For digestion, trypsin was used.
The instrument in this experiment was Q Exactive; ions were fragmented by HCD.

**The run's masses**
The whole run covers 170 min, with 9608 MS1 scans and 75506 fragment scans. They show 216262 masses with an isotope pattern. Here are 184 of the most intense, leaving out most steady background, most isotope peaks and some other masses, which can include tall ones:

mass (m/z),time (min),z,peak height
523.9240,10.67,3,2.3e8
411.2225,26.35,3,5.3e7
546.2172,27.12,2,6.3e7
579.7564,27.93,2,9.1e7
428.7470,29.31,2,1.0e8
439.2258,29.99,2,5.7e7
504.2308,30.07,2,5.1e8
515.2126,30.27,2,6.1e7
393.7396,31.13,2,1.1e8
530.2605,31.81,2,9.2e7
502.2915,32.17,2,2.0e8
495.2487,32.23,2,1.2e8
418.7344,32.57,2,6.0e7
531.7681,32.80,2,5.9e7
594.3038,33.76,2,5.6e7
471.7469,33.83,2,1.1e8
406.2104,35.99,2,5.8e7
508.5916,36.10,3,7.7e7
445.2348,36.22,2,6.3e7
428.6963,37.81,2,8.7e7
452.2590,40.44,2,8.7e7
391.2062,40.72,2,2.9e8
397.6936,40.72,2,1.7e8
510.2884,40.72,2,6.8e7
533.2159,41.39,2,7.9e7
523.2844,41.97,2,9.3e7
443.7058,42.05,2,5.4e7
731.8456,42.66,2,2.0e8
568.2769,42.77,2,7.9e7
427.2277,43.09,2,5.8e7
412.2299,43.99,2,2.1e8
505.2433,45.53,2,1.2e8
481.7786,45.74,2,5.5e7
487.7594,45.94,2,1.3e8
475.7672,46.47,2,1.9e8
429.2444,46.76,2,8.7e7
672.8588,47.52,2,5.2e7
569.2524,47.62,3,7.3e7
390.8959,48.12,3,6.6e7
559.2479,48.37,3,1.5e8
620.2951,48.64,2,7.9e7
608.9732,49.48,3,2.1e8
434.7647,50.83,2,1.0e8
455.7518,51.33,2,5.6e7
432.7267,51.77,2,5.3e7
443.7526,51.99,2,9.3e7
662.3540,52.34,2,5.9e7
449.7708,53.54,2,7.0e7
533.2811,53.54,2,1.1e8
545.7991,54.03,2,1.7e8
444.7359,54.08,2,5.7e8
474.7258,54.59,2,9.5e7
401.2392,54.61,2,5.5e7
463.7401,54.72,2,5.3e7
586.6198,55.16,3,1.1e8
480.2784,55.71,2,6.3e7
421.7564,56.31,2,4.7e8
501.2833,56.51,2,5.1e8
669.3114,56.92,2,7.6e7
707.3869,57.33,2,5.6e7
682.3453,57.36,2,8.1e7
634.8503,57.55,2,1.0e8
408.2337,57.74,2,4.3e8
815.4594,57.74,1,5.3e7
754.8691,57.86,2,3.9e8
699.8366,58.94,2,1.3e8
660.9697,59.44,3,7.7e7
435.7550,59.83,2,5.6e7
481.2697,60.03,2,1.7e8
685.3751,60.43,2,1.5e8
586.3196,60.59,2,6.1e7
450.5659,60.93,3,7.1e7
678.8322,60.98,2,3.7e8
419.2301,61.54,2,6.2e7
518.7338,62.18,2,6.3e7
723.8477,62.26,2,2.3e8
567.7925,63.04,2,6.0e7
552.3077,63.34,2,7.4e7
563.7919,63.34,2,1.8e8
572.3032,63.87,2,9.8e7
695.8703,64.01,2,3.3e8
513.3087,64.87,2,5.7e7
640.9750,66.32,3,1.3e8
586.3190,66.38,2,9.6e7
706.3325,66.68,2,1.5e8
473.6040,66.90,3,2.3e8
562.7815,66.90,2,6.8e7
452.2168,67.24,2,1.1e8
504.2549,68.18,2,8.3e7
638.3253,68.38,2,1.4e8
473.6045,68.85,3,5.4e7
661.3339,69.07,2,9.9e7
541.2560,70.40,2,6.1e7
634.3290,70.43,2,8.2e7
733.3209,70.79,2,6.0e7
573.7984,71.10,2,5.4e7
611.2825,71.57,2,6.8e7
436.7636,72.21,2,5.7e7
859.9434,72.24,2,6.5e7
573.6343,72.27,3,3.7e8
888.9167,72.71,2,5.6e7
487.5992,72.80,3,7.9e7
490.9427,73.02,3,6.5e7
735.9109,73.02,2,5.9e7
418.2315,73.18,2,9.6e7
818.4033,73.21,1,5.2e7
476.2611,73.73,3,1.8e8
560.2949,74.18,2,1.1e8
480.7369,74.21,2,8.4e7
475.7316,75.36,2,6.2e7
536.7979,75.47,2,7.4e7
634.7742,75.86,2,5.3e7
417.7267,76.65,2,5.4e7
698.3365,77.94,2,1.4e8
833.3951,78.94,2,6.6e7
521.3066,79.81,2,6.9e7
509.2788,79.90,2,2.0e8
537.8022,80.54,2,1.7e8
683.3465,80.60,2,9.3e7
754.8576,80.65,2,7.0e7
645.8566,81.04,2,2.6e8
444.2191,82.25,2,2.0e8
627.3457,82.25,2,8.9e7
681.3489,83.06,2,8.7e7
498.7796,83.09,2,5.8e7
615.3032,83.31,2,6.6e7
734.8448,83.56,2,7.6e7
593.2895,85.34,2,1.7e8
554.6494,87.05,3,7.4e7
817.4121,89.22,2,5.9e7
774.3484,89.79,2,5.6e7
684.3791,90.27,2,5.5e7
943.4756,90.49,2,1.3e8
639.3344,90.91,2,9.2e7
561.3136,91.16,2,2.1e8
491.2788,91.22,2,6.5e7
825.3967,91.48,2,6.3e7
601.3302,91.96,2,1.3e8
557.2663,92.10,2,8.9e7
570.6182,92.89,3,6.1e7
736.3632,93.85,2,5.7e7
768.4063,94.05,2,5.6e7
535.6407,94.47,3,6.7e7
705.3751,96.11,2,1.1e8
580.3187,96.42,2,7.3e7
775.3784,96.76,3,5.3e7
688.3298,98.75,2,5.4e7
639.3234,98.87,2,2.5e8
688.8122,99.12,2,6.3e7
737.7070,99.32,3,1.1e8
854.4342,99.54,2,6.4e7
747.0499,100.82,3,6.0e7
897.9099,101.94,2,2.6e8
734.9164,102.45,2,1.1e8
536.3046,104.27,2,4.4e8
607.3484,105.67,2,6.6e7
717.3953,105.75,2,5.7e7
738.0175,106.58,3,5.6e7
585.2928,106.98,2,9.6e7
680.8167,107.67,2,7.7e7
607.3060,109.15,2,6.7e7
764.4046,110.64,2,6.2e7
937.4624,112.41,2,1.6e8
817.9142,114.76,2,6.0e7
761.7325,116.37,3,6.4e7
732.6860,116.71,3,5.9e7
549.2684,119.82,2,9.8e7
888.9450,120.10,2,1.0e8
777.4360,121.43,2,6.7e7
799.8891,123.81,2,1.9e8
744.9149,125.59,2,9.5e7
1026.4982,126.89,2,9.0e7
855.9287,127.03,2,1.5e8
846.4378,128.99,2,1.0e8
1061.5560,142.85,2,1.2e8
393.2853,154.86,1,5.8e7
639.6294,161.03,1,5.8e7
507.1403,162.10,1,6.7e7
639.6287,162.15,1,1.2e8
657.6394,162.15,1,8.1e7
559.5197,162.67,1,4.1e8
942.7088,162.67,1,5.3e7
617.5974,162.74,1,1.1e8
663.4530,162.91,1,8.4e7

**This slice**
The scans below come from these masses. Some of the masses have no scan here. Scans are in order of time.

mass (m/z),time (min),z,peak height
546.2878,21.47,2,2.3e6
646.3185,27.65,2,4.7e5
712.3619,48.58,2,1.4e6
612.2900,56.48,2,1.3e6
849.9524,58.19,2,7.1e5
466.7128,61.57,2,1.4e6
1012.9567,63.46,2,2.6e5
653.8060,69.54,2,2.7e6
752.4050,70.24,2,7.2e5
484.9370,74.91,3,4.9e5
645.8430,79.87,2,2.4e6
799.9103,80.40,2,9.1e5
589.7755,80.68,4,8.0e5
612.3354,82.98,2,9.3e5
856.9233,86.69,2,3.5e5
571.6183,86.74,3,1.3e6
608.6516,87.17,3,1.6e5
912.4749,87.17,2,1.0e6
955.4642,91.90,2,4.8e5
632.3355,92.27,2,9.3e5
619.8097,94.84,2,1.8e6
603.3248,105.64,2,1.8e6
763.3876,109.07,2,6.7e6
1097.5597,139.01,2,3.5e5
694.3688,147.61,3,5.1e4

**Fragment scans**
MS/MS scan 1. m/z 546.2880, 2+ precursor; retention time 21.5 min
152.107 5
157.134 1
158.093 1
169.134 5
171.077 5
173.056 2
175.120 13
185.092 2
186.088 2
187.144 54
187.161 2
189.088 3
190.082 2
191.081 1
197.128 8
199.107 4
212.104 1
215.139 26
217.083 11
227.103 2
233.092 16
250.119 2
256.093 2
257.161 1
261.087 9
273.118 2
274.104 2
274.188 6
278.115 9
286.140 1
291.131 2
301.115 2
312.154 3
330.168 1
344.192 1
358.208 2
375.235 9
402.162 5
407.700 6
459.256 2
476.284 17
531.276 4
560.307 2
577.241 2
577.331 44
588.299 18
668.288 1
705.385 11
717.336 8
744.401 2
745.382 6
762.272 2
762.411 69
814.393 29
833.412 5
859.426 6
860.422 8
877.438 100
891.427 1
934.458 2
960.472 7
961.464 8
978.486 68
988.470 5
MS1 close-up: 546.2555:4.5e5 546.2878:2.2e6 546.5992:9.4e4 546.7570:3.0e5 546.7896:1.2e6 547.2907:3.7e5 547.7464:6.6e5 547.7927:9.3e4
What it could be:
1. ITDGQTTTVR | 99%
Fragment annotation: 158.093 = y1-NH3, 173.056 = int(DG), 175.120 = y1, 186.088 = int(GQ), 187.144 = a2, 189.088 = int(TD-CO), 197.128 = b2-H2O, 215.139 = b2, 217.083 = int(TD), 256.093 = int(TDG-H2O), 257.161 = y2-NH3, 274.104 = int(TDG), 274.188 = y2, 301.115 = int(DGQ), 312.154 = b3-H2O, 330.168 = b3, 344.192 = y6-H2O(2+), 358.208 = y3-NH3, 375.235 = y3, 402.162 = int(TDGQ), 459.256 = y4-NH3, 476.284 = y4, 560.307 = y5-NH3, 577.331 = y5, 705.385 = y6, 717.336 = b7, 744.401 = y7-H2O, 745.382 = y7-NH3, 762.411 = y7, 859.426 = y8-H2O, 860.422 = y8-NH3, 877.438 = y8, 960.472 = y9-H2O, 961.464 = y9-NH3, 978.486 = y9

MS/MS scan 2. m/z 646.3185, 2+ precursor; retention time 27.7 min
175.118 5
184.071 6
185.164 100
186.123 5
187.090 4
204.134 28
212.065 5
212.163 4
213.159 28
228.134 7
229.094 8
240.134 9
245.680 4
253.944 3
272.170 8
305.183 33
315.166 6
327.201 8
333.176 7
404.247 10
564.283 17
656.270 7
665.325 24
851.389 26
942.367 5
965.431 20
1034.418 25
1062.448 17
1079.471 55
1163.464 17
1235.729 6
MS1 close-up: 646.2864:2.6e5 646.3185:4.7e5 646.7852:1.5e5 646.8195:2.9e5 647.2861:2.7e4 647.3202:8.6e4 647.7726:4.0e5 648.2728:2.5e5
What it could be:
1. VINNGETC(+57.02)VSAK | 99%
Fragment annotation: 185.164 = a2, 213.159 = b2, 228.134 = int(IN), 229.094 = int(NN), 305.183 = y3, 327.201 = b3, 404.247 = y4, 564.283 = y5, 665.325 = y6, 851.389 = y8, 965.431 = y9, 1062.448 = y10-NH3, 1079.471 = y10

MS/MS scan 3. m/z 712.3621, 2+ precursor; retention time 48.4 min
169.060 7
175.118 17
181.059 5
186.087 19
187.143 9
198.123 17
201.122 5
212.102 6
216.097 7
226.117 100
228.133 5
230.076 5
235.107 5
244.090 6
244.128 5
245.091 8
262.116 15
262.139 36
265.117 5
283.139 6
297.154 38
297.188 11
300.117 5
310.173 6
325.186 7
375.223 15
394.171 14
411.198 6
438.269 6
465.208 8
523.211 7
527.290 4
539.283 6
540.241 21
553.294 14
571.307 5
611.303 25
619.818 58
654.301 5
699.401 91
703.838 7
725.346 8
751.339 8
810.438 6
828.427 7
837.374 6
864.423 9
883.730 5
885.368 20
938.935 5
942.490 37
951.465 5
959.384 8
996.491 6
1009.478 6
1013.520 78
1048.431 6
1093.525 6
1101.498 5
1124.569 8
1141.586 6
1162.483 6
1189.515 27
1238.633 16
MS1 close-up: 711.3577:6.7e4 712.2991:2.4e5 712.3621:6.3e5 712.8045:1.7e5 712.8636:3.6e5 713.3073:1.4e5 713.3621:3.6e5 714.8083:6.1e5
What it could be:
1. ANPQANEPGGIIDK | 99%
Fragment annotation: 169.060 = b2-NH3, 186.087 = b2, 198.123 = int(PQ-CO), 212.102 = int(NP), 216.097 = int(NE-CO), 226.117 = int(PQ), 228.133 = int(GGI), 244.090 = int(NE), 244.128 = y2-H2O, 262.139 = y2, 283.139 = b3, 297.154 = int(PQA), 325.186 = int(PGGI), 375.223 = y3, 394.171 = b4-NH3, 411.198 = b4, 438.269 = int(PGGII), 465.208 = b5-NH3, 540.241 = int(PQANE), 553.294 = int(PGGIID), 611.303 = y12-NH3(2+), 619.818 = y12(2+), 699.401 = y7, 810.438 = y8-H2O, 942.490 = y9, 996.491 = y10-NH3, 1013.520 = y10, 1141.586 = y11, 1238.633 = y12

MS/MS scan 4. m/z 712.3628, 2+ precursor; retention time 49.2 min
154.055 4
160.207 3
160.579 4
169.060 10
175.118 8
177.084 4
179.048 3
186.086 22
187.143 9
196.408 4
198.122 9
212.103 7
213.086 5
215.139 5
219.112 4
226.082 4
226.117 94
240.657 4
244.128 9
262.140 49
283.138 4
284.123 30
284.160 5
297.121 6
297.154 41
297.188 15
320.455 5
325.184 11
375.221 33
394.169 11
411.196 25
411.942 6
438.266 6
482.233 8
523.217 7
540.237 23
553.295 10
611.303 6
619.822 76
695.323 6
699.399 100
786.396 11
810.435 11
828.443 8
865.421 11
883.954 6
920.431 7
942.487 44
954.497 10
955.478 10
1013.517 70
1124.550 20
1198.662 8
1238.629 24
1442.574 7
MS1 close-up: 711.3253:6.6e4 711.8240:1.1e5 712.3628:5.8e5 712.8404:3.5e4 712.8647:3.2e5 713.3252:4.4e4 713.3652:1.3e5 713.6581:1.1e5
The same precursor as scan 3. Recurring here: scan 3's b4, y2, y3, y7, y9, y10, y12 and y12(2+).
What it could be:
1. ANPQANEPGGIIDK | 99%
Fragment annotation: 169.060 = b2-NH3, 186.086 = b2, 198.122 = int(PQ-CO), 212.103 = int(NP), 226.117 = int(PQ), 244.128 = y2-H2O, 262.140 = y2, 283.138 = b3, 284.123 = int(EPG), 297.154 = int(PQA), 325.184 = int(PGGI), 375.221 = y3, 394.169 = b4-NH3, 411.196 = b4, 438.266 = int(PGGII), 482.233 = b5, 540.237 = int(PQANE), 553.295 = int(PGGIID), 611.303 = y12-NH3(2+), 619.822 = y12(2+), 699.399 = y7, 810.435 = y8-H2O, 828.443 = y8, 942.487 = y9, 1013.517 = y10, 1124.550 = y11-NH3, 1238.629 = y12

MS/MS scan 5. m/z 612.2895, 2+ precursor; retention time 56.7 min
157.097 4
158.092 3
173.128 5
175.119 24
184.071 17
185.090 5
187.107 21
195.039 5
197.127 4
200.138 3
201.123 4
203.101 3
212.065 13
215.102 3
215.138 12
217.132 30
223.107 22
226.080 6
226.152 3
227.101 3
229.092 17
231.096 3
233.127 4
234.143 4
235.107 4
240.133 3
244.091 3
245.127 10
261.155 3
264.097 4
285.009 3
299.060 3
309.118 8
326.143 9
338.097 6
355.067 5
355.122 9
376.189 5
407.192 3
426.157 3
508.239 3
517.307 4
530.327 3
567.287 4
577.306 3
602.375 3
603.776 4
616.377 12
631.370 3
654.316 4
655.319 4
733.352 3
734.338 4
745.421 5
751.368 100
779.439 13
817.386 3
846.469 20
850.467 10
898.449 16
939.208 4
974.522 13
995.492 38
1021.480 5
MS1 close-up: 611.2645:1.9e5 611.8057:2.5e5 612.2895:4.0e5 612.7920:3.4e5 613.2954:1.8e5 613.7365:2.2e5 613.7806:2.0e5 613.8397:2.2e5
What it could be:
1. NNPFPSTYQR | 90%
Fragment annotation: 157.097 = int(PS-CO), 158.092 = y1-NH3, 175.119 = y1, 185.090 = int(PS), 212.065 = b2-NH3, 217.132 = int(PF-CO), 229.092 = b2, 245.127 = int(PF), 309.118 = b3-NH3, 326.143 = b3, 376.189 = y6(2+), 567.287 = y4, 603.776 = prec-NH3(2+), 654.316 = y5, 733.352 = y6-H2O, 734.338 = y6-NH3, 751.368 = y6, 898.449 = y7, 995.492 = y8

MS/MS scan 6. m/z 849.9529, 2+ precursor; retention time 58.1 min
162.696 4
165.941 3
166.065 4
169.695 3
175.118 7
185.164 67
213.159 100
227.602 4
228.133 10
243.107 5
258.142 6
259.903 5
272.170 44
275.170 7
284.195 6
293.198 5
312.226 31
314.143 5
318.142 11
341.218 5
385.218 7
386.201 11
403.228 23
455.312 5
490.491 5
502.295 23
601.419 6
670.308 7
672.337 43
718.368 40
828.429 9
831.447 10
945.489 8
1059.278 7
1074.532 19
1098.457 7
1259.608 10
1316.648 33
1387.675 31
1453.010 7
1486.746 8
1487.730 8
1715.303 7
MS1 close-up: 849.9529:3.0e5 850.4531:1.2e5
What it could be:
1. VIVAGGQENISEVQQK | 99%
Fragment annotation: 185.164 = a2, 213.159 = b2, 228.133 = int(NI), 243.107 = int(GGQ), 258.142 = y2-NH3, 275.170 = y2, 284.195 = int(IVA), 312.226 = b3, 314.143 = int(AGGQ), 341.218 = int(IVAG), 385.218 = y3-H2O, 386.201 = y3-NH3, 403.228 = y3, 502.295 = y4, 718.368 = y6, 831.447 = y7, 945.489 = y8, 1074.532 = y9, 1259.608 = y11, 1316.648 = y12, 1387.675 = y13, 1486.746 = y14

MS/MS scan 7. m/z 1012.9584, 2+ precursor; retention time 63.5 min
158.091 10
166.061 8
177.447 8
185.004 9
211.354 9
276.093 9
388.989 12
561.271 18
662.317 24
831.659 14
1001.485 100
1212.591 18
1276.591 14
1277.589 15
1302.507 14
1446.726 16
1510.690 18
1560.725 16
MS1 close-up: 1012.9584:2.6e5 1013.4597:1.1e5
What it could be:
1. NANTNSFGAM(+15.99)PELTGNASGR | 90%
Fragment annotation: 158.091 = a2, 561.271 = y6, 662.317 = y7, 1001.485 = y10, 1212.591 = y13-CH4SO, 1276.591 = y13, 1277.589 = y13 isotope, 1510.690 = y15, 1560.725 = y16-CH4SO

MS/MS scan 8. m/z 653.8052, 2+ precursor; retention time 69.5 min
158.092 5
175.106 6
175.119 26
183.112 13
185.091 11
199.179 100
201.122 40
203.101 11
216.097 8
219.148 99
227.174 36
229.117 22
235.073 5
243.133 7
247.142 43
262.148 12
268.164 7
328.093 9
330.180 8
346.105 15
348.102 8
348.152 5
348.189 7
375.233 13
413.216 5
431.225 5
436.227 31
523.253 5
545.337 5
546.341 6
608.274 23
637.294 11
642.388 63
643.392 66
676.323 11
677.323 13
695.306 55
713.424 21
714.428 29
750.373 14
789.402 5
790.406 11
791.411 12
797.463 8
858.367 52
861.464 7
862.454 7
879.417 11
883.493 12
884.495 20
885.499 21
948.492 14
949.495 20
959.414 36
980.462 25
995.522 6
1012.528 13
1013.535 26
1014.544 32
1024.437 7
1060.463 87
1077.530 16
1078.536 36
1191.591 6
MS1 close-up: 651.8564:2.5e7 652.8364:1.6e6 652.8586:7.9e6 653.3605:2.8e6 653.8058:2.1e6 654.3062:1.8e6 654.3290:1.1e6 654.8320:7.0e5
What it could be:
1. FVTTYSGDNFR | 99%
Fragment annotation: 158.092 = y1-NH3, 175.119 = y1, 219.148 = a2, 247.142 = b2, 330.180 = b3-H2O, 348.152 = y6(2+), 348.189 = b3, 431.225 = b4-H2O, 436.227 = y3, 608.274 = y5, 695.306 = y6, 858.367 = y7, 959.414 = y8, 1060.463 = y9

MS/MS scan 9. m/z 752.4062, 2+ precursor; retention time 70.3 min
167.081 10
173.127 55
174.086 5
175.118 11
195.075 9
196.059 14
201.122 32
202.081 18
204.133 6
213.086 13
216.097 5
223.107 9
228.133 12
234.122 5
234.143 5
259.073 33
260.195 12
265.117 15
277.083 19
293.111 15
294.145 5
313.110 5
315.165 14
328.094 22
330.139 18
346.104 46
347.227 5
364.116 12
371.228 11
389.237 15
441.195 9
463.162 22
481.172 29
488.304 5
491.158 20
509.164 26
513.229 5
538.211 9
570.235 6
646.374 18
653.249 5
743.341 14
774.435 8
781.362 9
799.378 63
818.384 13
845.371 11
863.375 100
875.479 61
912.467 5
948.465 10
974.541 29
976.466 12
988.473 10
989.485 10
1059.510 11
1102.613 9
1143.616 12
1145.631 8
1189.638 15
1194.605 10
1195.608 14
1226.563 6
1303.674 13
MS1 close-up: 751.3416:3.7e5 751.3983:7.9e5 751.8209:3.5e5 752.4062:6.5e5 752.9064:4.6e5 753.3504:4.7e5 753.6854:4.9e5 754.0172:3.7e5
What it could be:
1. SINSQVTQSAVELK | 99%
Fragment annotation: 173.127 = a2, 201.122 = b2, 260.195 = y2, 315.165 = b3, 330.139 = int(NSQ), 371.228 = y3-H2O, 389.237 = y3, 488.304 = y4, 513.229 = b5-NH3, 646.374 = y6, 774.435 = y7, 875.479 = y8, 974.541 = y9, 1102.613 = y10, 1189.638 = y11, 1303.674 = y12

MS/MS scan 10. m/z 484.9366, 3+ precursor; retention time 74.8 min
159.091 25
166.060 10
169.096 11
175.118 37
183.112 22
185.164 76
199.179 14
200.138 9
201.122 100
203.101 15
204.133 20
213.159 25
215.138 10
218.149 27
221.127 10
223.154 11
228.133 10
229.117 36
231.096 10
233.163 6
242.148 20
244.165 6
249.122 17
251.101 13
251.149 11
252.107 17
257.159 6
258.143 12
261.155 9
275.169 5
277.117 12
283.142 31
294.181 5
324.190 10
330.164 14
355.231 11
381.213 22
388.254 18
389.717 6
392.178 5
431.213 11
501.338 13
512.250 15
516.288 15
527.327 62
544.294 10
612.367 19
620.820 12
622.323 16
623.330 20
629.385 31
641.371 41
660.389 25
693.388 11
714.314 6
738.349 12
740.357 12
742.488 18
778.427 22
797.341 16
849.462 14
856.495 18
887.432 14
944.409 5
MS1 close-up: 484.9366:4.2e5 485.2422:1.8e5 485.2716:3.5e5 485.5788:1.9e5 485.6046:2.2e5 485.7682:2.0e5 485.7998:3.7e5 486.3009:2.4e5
What it could be:
1. VILDYAHNPAAIR | 99%
Fragment annotation: 175.118 = y1, 185.164 = a2, 213.159 = b2, 389.717 = y7(2+), 392.178 = int(LDY), 527.327 = y5, 620.820 = y11(2+), 641.371 = y6, 778.427 = y7, 849.462 = y8

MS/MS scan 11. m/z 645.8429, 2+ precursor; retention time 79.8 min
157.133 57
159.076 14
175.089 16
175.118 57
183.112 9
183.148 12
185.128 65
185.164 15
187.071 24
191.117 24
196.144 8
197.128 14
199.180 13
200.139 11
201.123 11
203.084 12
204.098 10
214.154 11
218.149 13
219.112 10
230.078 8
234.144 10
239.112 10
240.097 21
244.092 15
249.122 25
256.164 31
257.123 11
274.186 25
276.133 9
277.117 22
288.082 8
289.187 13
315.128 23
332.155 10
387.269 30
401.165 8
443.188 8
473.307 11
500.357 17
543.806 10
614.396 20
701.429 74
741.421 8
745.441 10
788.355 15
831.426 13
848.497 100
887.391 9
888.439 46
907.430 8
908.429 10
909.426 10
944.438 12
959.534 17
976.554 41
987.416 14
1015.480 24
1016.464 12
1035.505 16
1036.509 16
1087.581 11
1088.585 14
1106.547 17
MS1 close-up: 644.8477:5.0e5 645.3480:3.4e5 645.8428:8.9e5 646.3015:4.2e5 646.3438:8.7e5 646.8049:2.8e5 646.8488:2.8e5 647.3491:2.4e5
What it could be:
1. ALAFGDQDALAAK | 90%
Fragment annotation: 157.133 = a2, 185.128 = b2, 200.139 = y2-H2O, 201.123 = y2-NH3, 218.149 = y2, 256.164 = b3, 276.133 = int(AFG), 289.187 = y3, 315.128 = int(QDA), 473.307 = y5, 831.426 = y8, 888.439 = y9, 1035.505 = y10, 1036.509 = y10 isotope, 1106.547 = y11

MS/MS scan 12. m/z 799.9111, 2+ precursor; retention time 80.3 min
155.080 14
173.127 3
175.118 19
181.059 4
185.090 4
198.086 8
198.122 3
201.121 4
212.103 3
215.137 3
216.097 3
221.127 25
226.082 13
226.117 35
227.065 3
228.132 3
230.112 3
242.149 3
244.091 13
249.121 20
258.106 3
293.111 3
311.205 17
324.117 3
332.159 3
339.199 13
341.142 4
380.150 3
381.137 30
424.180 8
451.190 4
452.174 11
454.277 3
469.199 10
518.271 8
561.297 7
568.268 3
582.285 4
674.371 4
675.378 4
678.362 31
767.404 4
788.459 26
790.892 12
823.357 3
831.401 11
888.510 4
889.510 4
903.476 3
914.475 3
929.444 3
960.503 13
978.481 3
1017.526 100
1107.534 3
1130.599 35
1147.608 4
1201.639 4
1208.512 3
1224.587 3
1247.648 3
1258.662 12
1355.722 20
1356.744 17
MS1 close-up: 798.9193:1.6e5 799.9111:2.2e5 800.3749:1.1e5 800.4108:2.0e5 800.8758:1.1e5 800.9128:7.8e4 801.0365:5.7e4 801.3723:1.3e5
What it could be:
1. QDPGAIGGDSTAQLLR | 99%
Fragment annotation: 155.080 = int(PG), 175.118 = y1, 216.097 = a2, 226.082 = b2-H2O, 226.117 = int(PGA), 227.065 = b2-NH3, 228.132 = int(IGG), 242.149 = int(QL), 244.091 = b2, 324.117 = b3-NH3, 339.199 = int(PGAI), 341.142 = b3, 380.150 = b4-H2O, 381.137 = b4-NH3, 451.190 = b5-H2O, 452.174 = b5-NH3, 469.199 = b5, 582.285 = b6, 678.362 = y14(2+), 788.459 = y7, 790.892 = prec-H2O(2+), 903.476 = y8, 960.503 = y9, 1017.526 = y10, 1130.599 = y11, 1201.639 = y12, 1258.662 = y13, 1355.722 = y14

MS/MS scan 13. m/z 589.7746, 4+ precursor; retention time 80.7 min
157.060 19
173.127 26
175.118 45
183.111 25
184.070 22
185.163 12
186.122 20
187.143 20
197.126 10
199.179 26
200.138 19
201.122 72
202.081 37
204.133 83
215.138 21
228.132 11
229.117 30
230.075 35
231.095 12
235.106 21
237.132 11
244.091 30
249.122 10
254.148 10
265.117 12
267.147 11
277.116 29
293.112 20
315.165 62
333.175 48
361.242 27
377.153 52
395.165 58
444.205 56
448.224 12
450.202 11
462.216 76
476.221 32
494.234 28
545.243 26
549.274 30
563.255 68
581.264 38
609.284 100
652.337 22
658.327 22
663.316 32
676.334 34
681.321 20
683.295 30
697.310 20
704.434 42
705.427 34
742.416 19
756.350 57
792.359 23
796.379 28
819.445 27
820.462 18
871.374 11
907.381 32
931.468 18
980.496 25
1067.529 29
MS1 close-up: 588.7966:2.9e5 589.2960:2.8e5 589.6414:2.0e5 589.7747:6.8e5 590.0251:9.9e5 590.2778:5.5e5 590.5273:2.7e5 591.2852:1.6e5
What it could be:
1. EQHVSIPSHQVNEDFFEEGK | 90%
Fragment annotation: 173.127 = int(SI-CO), 183.111 = int(SI-H2O), 186.122 = y2-H2O, 200.138 = int(QV-CO), 201.122 = int(SI), 204.133 = y2, 228.132 = int(QV), 237.132 = int(HV), 244.091 = int(NE), 249.122 = int(FE-CO), 277.116 = int(FE), 315.165 = y3-H2O, 333.175 = y3, 377.153 = b3-H2O, 395.165 = b3, 444.205 = y4-H2O, 462.216 = y4, 476.221 = b4-H2O, 494.234 = b4, 549.274 = int(PSHQV), 563.255 = b5-H2O, 581.264 = b5, 609.284 = y5, 663.316 = int(PSHQVN), 676.334 = b6-H2O, 756.350 = y6, 792.359 = b14-NH3(2+), 871.374 = y7

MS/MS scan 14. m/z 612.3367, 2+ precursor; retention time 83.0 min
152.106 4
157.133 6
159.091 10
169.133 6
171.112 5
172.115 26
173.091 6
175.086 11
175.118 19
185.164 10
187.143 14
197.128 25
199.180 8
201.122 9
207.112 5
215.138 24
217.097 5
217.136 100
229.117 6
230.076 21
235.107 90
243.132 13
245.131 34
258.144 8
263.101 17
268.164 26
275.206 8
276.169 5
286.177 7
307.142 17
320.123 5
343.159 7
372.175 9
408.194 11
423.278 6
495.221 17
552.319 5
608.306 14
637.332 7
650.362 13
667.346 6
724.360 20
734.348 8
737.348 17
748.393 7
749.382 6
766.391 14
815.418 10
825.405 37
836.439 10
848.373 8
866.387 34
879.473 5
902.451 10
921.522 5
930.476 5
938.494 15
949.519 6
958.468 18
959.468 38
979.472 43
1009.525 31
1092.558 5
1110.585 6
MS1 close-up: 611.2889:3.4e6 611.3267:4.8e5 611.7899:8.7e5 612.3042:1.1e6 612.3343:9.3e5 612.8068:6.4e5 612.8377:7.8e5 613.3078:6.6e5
What it could be:
1. LTALTSSEFVR | 99%
Fragment annotation: 175.118 = y1, 187.143 = a2, 197.128 = b2-H2O, 215.138 = b2, 268.164 = b3-H2O, 286.177 = b3, 637.332 = y5, 724.360 = y6, 825.405 = y7, 938.494 = y8, 1009.525 = y9, 1092.558 = y10-H2O, 1110.585 = y10

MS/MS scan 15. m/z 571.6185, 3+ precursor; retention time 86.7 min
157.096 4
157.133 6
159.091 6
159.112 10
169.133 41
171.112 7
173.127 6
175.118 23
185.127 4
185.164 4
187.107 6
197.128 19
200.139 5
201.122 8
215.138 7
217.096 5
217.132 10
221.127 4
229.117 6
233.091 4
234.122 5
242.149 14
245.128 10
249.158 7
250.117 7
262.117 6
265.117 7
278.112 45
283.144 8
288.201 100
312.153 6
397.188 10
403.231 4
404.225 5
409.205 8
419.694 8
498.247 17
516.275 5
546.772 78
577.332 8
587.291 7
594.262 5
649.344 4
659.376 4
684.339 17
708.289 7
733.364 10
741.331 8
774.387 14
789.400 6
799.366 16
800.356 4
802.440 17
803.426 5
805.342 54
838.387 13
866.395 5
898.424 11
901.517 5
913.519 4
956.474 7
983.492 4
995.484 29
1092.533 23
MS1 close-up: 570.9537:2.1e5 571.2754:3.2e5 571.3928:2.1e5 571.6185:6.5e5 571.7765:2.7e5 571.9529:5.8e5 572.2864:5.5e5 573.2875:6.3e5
What it could be:
1. GGYFPVPPVDSGHDIR | 99%
Fragment annotation: 169.133 = int(PV-CO), 175.118 = y1, 197.128 = int(PV), 201.122 = int(DI-CO), 217.132 = int(FP-CO), 229.117 = int(DI), 245.128 = int(FP), 250.117 = a3, 278.112 = b3, 288.201 = y2, 312.153 = int(PVD), 403.231 = y3, 409.205 = int(PPVD), 498.247 = y9(2+), 546.772 = y10(2+), 684.339 = y6, 799.366 = y7, 898.424 = y8, 995.484 = y9, 1092.533 = y10

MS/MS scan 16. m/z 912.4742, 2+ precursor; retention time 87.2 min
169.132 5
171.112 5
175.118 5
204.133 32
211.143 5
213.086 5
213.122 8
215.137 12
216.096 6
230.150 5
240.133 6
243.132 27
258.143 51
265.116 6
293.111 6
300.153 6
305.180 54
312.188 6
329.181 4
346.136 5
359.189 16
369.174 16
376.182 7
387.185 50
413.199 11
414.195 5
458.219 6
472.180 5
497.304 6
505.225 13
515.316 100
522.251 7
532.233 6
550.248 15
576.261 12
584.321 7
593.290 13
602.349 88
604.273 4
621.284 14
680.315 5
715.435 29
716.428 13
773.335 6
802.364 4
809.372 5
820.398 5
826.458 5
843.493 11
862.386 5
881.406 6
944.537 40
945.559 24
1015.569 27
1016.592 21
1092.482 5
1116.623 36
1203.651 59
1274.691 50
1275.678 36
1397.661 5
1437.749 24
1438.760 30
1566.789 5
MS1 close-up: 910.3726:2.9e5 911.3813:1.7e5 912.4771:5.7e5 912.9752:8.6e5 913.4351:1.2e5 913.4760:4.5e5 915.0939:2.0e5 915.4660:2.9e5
What it could be:
1. SGLEYASTATQISPITGK | 99%
Fragment annotation: 171.112 = int(GL), 204.133 = y2, 211.143 = int(PI), 215.137 = int(IT), 230.150 = a3, 240.133 = b3-H2O, 243.132 = int(LE), 258.143 = b3, 265.116 = int(EY-CO), 293.111 = int(EY), 300.153 = int(GLE), 305.180 = y3, 312.188 = int(PIT), 329.181 = int(QIS), 359.189 = a4, 369.174 = b4-H2O, 387.185 = b4, 497.304 = y5-H2O, 515.316 = y5, 522.251 = a5, 532.233 = b5-H2O, 550.248 = b5, 593.290 = a6, 602.349 = y6, 621.284 = b6, 715.435 = y7, 826.458 = y8-NH3, 843.493 = y8, 862.386 = b9-H2O, 944.537 = y9, 1015.569 = y10, 1092.482 = b11-NH3, 1116.623 = y11, 1203.651 = y12, 1274.691 = y13, 1437.749 = y14, 1438.760 = y14 isotope, 1566.789 = y15

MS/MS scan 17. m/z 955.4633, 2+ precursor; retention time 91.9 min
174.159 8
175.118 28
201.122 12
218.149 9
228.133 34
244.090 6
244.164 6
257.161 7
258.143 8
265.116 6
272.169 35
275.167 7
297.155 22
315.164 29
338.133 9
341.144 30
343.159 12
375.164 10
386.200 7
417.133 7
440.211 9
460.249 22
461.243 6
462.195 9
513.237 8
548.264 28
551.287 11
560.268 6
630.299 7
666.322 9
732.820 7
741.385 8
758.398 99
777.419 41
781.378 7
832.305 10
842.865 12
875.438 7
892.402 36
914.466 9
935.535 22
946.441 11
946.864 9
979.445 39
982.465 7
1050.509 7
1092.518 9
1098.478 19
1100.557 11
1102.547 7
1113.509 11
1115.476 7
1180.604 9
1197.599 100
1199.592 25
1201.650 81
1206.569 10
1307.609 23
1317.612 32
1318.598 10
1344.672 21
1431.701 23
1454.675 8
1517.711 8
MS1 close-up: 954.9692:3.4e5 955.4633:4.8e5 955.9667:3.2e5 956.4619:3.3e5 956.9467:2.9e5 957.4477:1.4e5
What it could be:
1. YTQSLGC(+57.02)WHGFIGQQK | 90%
Fragment annotation: 257.161 = y2-H2O, 258.143 = y2-NH3, 265.116 = b2, 275.167 = y2, 375.164 = b3-H2O, 386.200 = y3-NH3, 460.249 = y4, 462.195 = b4-H2O, 777.419 = y7, 914.466 = y8, 946.441 = prec-H2O(2+), 1100.557 = y9, 1115.476 = b9-H2O, 1317.612 = y11, 1517.711 = y13

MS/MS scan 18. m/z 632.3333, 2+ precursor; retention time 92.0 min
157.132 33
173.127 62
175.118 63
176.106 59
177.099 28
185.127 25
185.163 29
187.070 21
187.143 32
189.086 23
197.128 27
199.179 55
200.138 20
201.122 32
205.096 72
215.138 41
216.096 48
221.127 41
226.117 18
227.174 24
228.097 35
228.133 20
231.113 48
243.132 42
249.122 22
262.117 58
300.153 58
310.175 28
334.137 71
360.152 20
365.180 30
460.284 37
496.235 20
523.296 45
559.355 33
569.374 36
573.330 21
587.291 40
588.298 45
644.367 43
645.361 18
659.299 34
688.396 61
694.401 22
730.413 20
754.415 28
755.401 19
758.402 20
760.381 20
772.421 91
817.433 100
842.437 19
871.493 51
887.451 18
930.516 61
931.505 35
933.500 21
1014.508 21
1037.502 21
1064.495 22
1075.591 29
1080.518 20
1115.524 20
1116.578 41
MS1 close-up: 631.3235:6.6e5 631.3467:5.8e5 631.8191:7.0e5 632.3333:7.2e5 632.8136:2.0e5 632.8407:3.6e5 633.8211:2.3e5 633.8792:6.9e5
What it could be:
1. FGEIEEVALTR | 99%
Fragment annotation: 175.118 = y1, 177.099 = a2, 205.096 = b2, 300.153 = int(GEI), 334.137 = b3, 460.284 = y4, 559.355 = y5, 688.396 = y6, 817.433 = y7, 930.516 = y8, 1116.578 = y10

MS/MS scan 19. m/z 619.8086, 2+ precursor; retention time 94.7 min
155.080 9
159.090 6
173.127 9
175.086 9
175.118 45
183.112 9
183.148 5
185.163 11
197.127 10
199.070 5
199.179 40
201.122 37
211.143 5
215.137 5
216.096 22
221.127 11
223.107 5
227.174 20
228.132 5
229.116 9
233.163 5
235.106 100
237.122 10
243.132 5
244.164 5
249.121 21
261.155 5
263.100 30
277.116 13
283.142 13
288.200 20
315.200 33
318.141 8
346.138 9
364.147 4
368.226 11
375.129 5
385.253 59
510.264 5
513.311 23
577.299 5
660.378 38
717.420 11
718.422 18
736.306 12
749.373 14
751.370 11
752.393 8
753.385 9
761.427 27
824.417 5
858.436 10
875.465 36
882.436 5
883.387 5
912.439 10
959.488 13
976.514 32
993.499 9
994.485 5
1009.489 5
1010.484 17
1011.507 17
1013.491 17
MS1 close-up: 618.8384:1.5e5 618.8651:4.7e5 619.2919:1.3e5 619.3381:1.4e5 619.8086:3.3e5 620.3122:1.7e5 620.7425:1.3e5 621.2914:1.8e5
What it could be:
1. DFTNTFQPLR | 99%
Fragment annotation: 175.118 = y1, 183.148 = int(PL-CO), 211.143 = int(PL), 216.096 = int(TN), 221.127 = int(FT-CO), 235.106 = a2, 249.121 = int(FT), 263.100 = b2, 288.200 = y2, 346.138 = b3-H2O, 364.147 = b3, 368.226 = y3-NH3, 385.253 = y3, 513.311 = y4, 660.378 = y5, 761.427 = y6, 858.436 = y7-NH3, 875.465 = y7, 959.488 = y8-NH3, 976.514 = y8

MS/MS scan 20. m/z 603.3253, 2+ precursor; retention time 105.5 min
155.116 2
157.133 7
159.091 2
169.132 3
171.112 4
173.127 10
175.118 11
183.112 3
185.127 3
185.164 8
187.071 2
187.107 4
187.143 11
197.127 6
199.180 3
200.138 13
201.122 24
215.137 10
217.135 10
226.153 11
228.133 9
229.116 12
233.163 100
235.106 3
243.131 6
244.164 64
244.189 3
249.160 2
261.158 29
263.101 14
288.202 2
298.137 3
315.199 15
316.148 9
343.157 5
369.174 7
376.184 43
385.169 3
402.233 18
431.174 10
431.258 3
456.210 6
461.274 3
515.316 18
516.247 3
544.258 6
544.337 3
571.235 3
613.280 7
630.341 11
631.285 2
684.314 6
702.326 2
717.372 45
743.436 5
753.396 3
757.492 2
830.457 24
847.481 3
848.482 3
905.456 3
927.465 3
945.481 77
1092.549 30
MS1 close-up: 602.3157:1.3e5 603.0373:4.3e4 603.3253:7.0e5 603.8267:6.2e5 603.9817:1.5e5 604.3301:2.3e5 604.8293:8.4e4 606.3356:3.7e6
What it could be:
1. IFDISDLSAPK | 99%
Fragment annotation: 173.127 = int(IS-CO), 183.112 = int(IS-H2O), 201.122 = int(IS), 226.153 = y2-H2O, 229.116 = int(DI), 233.163 = a2, 235.106 = int(FD-CO), 244.164 = y2, 261.158 = b2, 263.101 = int(FD), 298.137 = int(DIS-H2O), 315.199 = y3, 316.148 = int(DIS), 376.184 = b3, 402.233 = y4, 431.174 = int(DISD), 515.316 = y5, 630.341 = y6, 717.372 = y7, 830.457 = y8, 927.465 = y9-H2O, 945.481 = y9, 1092.549 = y10

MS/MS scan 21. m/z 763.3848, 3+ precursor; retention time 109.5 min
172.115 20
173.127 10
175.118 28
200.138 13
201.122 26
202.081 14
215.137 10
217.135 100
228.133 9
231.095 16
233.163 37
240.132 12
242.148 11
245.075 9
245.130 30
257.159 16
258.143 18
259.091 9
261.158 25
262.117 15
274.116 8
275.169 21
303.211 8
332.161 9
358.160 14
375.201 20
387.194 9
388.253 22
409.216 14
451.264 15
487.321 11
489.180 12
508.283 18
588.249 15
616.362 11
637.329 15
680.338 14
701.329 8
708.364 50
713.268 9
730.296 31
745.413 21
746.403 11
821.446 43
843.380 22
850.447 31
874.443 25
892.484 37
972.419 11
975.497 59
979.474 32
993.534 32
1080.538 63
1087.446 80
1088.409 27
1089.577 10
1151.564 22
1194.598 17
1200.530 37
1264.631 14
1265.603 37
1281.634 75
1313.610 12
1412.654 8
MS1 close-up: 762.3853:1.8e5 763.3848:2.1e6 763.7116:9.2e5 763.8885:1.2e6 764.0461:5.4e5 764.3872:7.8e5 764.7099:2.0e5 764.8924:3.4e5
What it could be:
1. VMRTVC(+57.02)M(+15.99)ISNSTAIAEVFSR | 70%
2. VM(+15.99)RTVC(+57.02)MISNSTAIAEVFSR | 20%
Fragment annotation for the leading candidate: 175.118 = y1, 409.216 = y3, 508.283 = y4, 637.329 = y5, 708.364 = y6, 821.446 = y7, 892.484 = y8, 993.534 = y9, 1194.598 = y11, 1281.634 = y12

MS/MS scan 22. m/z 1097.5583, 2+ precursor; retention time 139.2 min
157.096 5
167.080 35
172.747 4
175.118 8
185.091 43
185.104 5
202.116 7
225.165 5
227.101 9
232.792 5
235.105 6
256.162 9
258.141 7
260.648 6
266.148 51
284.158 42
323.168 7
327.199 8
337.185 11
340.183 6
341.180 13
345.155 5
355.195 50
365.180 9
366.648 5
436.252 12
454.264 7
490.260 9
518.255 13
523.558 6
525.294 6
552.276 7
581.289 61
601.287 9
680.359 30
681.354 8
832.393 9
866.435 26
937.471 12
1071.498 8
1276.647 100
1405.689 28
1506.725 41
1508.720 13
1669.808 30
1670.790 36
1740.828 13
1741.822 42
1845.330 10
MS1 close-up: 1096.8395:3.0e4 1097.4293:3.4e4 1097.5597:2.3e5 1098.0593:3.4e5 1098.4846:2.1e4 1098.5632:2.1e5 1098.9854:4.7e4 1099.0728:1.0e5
What it could be:
1. GIPSVAYTEPEIAWVGFTEK | 99%
Fragment annotation: 157.096 = int(VG), 167.080 = int(PS-H2O), 185.091 = int(PS), 227.101 = int(EP), 235.105 = int(AY), 258.141 = y2-H2O, 266.148 = int(PSV-H2O), 284.158 = int(PSV), 327.199 = a4, 337.185 = b4-H2O, 340.183 = int(PEI), 355.195 = b4, 436.252 = b5-H2O, 454.264 = b5, 518.255 = int(PSVAY), 525.294 = b6, 581.289 = y5, 680.359 = y6, 866.435 = y7, 937.471 = y8, 1276.647 = y11, 1405.689 = y12, 1506.725 = y13, 1669.808 = y14, 1740.828 = y15

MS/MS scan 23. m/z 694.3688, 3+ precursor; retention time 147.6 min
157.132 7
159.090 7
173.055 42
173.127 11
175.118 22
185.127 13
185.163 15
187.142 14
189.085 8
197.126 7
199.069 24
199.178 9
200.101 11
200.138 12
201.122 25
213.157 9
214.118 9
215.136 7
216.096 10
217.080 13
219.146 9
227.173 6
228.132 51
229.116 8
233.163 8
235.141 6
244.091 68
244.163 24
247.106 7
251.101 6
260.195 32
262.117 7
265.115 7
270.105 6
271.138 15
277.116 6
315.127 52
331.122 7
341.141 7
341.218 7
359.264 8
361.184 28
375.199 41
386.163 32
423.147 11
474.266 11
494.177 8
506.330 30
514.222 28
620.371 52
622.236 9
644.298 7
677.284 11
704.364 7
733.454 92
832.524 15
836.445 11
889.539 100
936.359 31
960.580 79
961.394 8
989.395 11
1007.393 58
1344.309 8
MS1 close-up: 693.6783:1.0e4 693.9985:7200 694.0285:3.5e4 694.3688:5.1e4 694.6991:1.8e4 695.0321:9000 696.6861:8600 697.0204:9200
What it could be:
1. DGAAAQYGSDAIAGVLNFVLK picked at isotope +1 | 90%
Fragment annotation: 157.132 = int(AI-CO), 173.055 = b2, 185.127 = int(AI), 185.163 = int(VL-CO), 200.101 = int(AQ), 200.138 = int(LN-CO), 213.157 = int(VL), 214.118 = int(AAA), 216.096 = a3, 228.132 = int(LN), 244.091 = b3, 260.195 = y2, 262.117 = int(NF), 271.138 = int(AAQ), 315.127 = b4, 331.122 = int(GSDA), 341.218 = int(IAGV), 359.264 = y3, 361.184 = int(NFV), 375.199 = int(LNF), 386.163 = b5, 423.147 = int(YGSD), 474.266 = int(VLNF), 506.330 = y4, 514.222 = b6, 620.371 = y5, 677.284 = b7, 733.454 = y6, 832.524 = y7, 889.539 = y8, 936.359 = b10, 960.580 = y9, 989.395 = b11-H2O, 1007.393 = b11

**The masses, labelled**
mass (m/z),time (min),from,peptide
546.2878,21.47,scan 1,ITDGQTTTVR
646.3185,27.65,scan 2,VINNGETC(+57.02)VSAK
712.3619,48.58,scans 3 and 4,ANPQANEPGGIIDK
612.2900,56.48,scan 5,NNPFPSTYQR
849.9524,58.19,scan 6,VIVAGGQENISEVQQK
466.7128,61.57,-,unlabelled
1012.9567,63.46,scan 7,NANTNSFGAM(+15.99)PELTGNASGR
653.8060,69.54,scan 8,FVTTYSGDNFR
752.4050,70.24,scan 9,SINSQVTQSAVELK
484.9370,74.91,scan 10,VILDYAHNPAAIR
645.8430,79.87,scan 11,ALAFGDQDALAAK
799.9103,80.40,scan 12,QDPGAIGGDSTAQLLR
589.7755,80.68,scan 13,EQHVSIPSHQVNEDFFEEGK
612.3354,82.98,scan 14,LTALTSSEFVR
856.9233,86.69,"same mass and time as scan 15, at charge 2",GGYFPVPPVDSGHDIR
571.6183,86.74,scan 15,GGYFPVPPVDSGHDIR
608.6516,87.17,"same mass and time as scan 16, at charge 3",SGLEYASTATQISPITGK
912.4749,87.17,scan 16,SGLEYASTATQISPITGK
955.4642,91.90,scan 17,YTQSLGC(+57.02)WHGFIGQQK
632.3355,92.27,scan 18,FGEIEEVALTR
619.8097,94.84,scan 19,DFTNTFQPLR
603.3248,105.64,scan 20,IFDISDLSAPK
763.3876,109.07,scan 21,VMRTVC(+57.02)M(+15.99)ISNSTAIAEVFSR (site uncertain)
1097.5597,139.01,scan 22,GIPSVAYTEPEIAWVGFTEK
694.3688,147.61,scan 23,DGAAAQYGSDAIAGVLNFVLK picked at isotope +1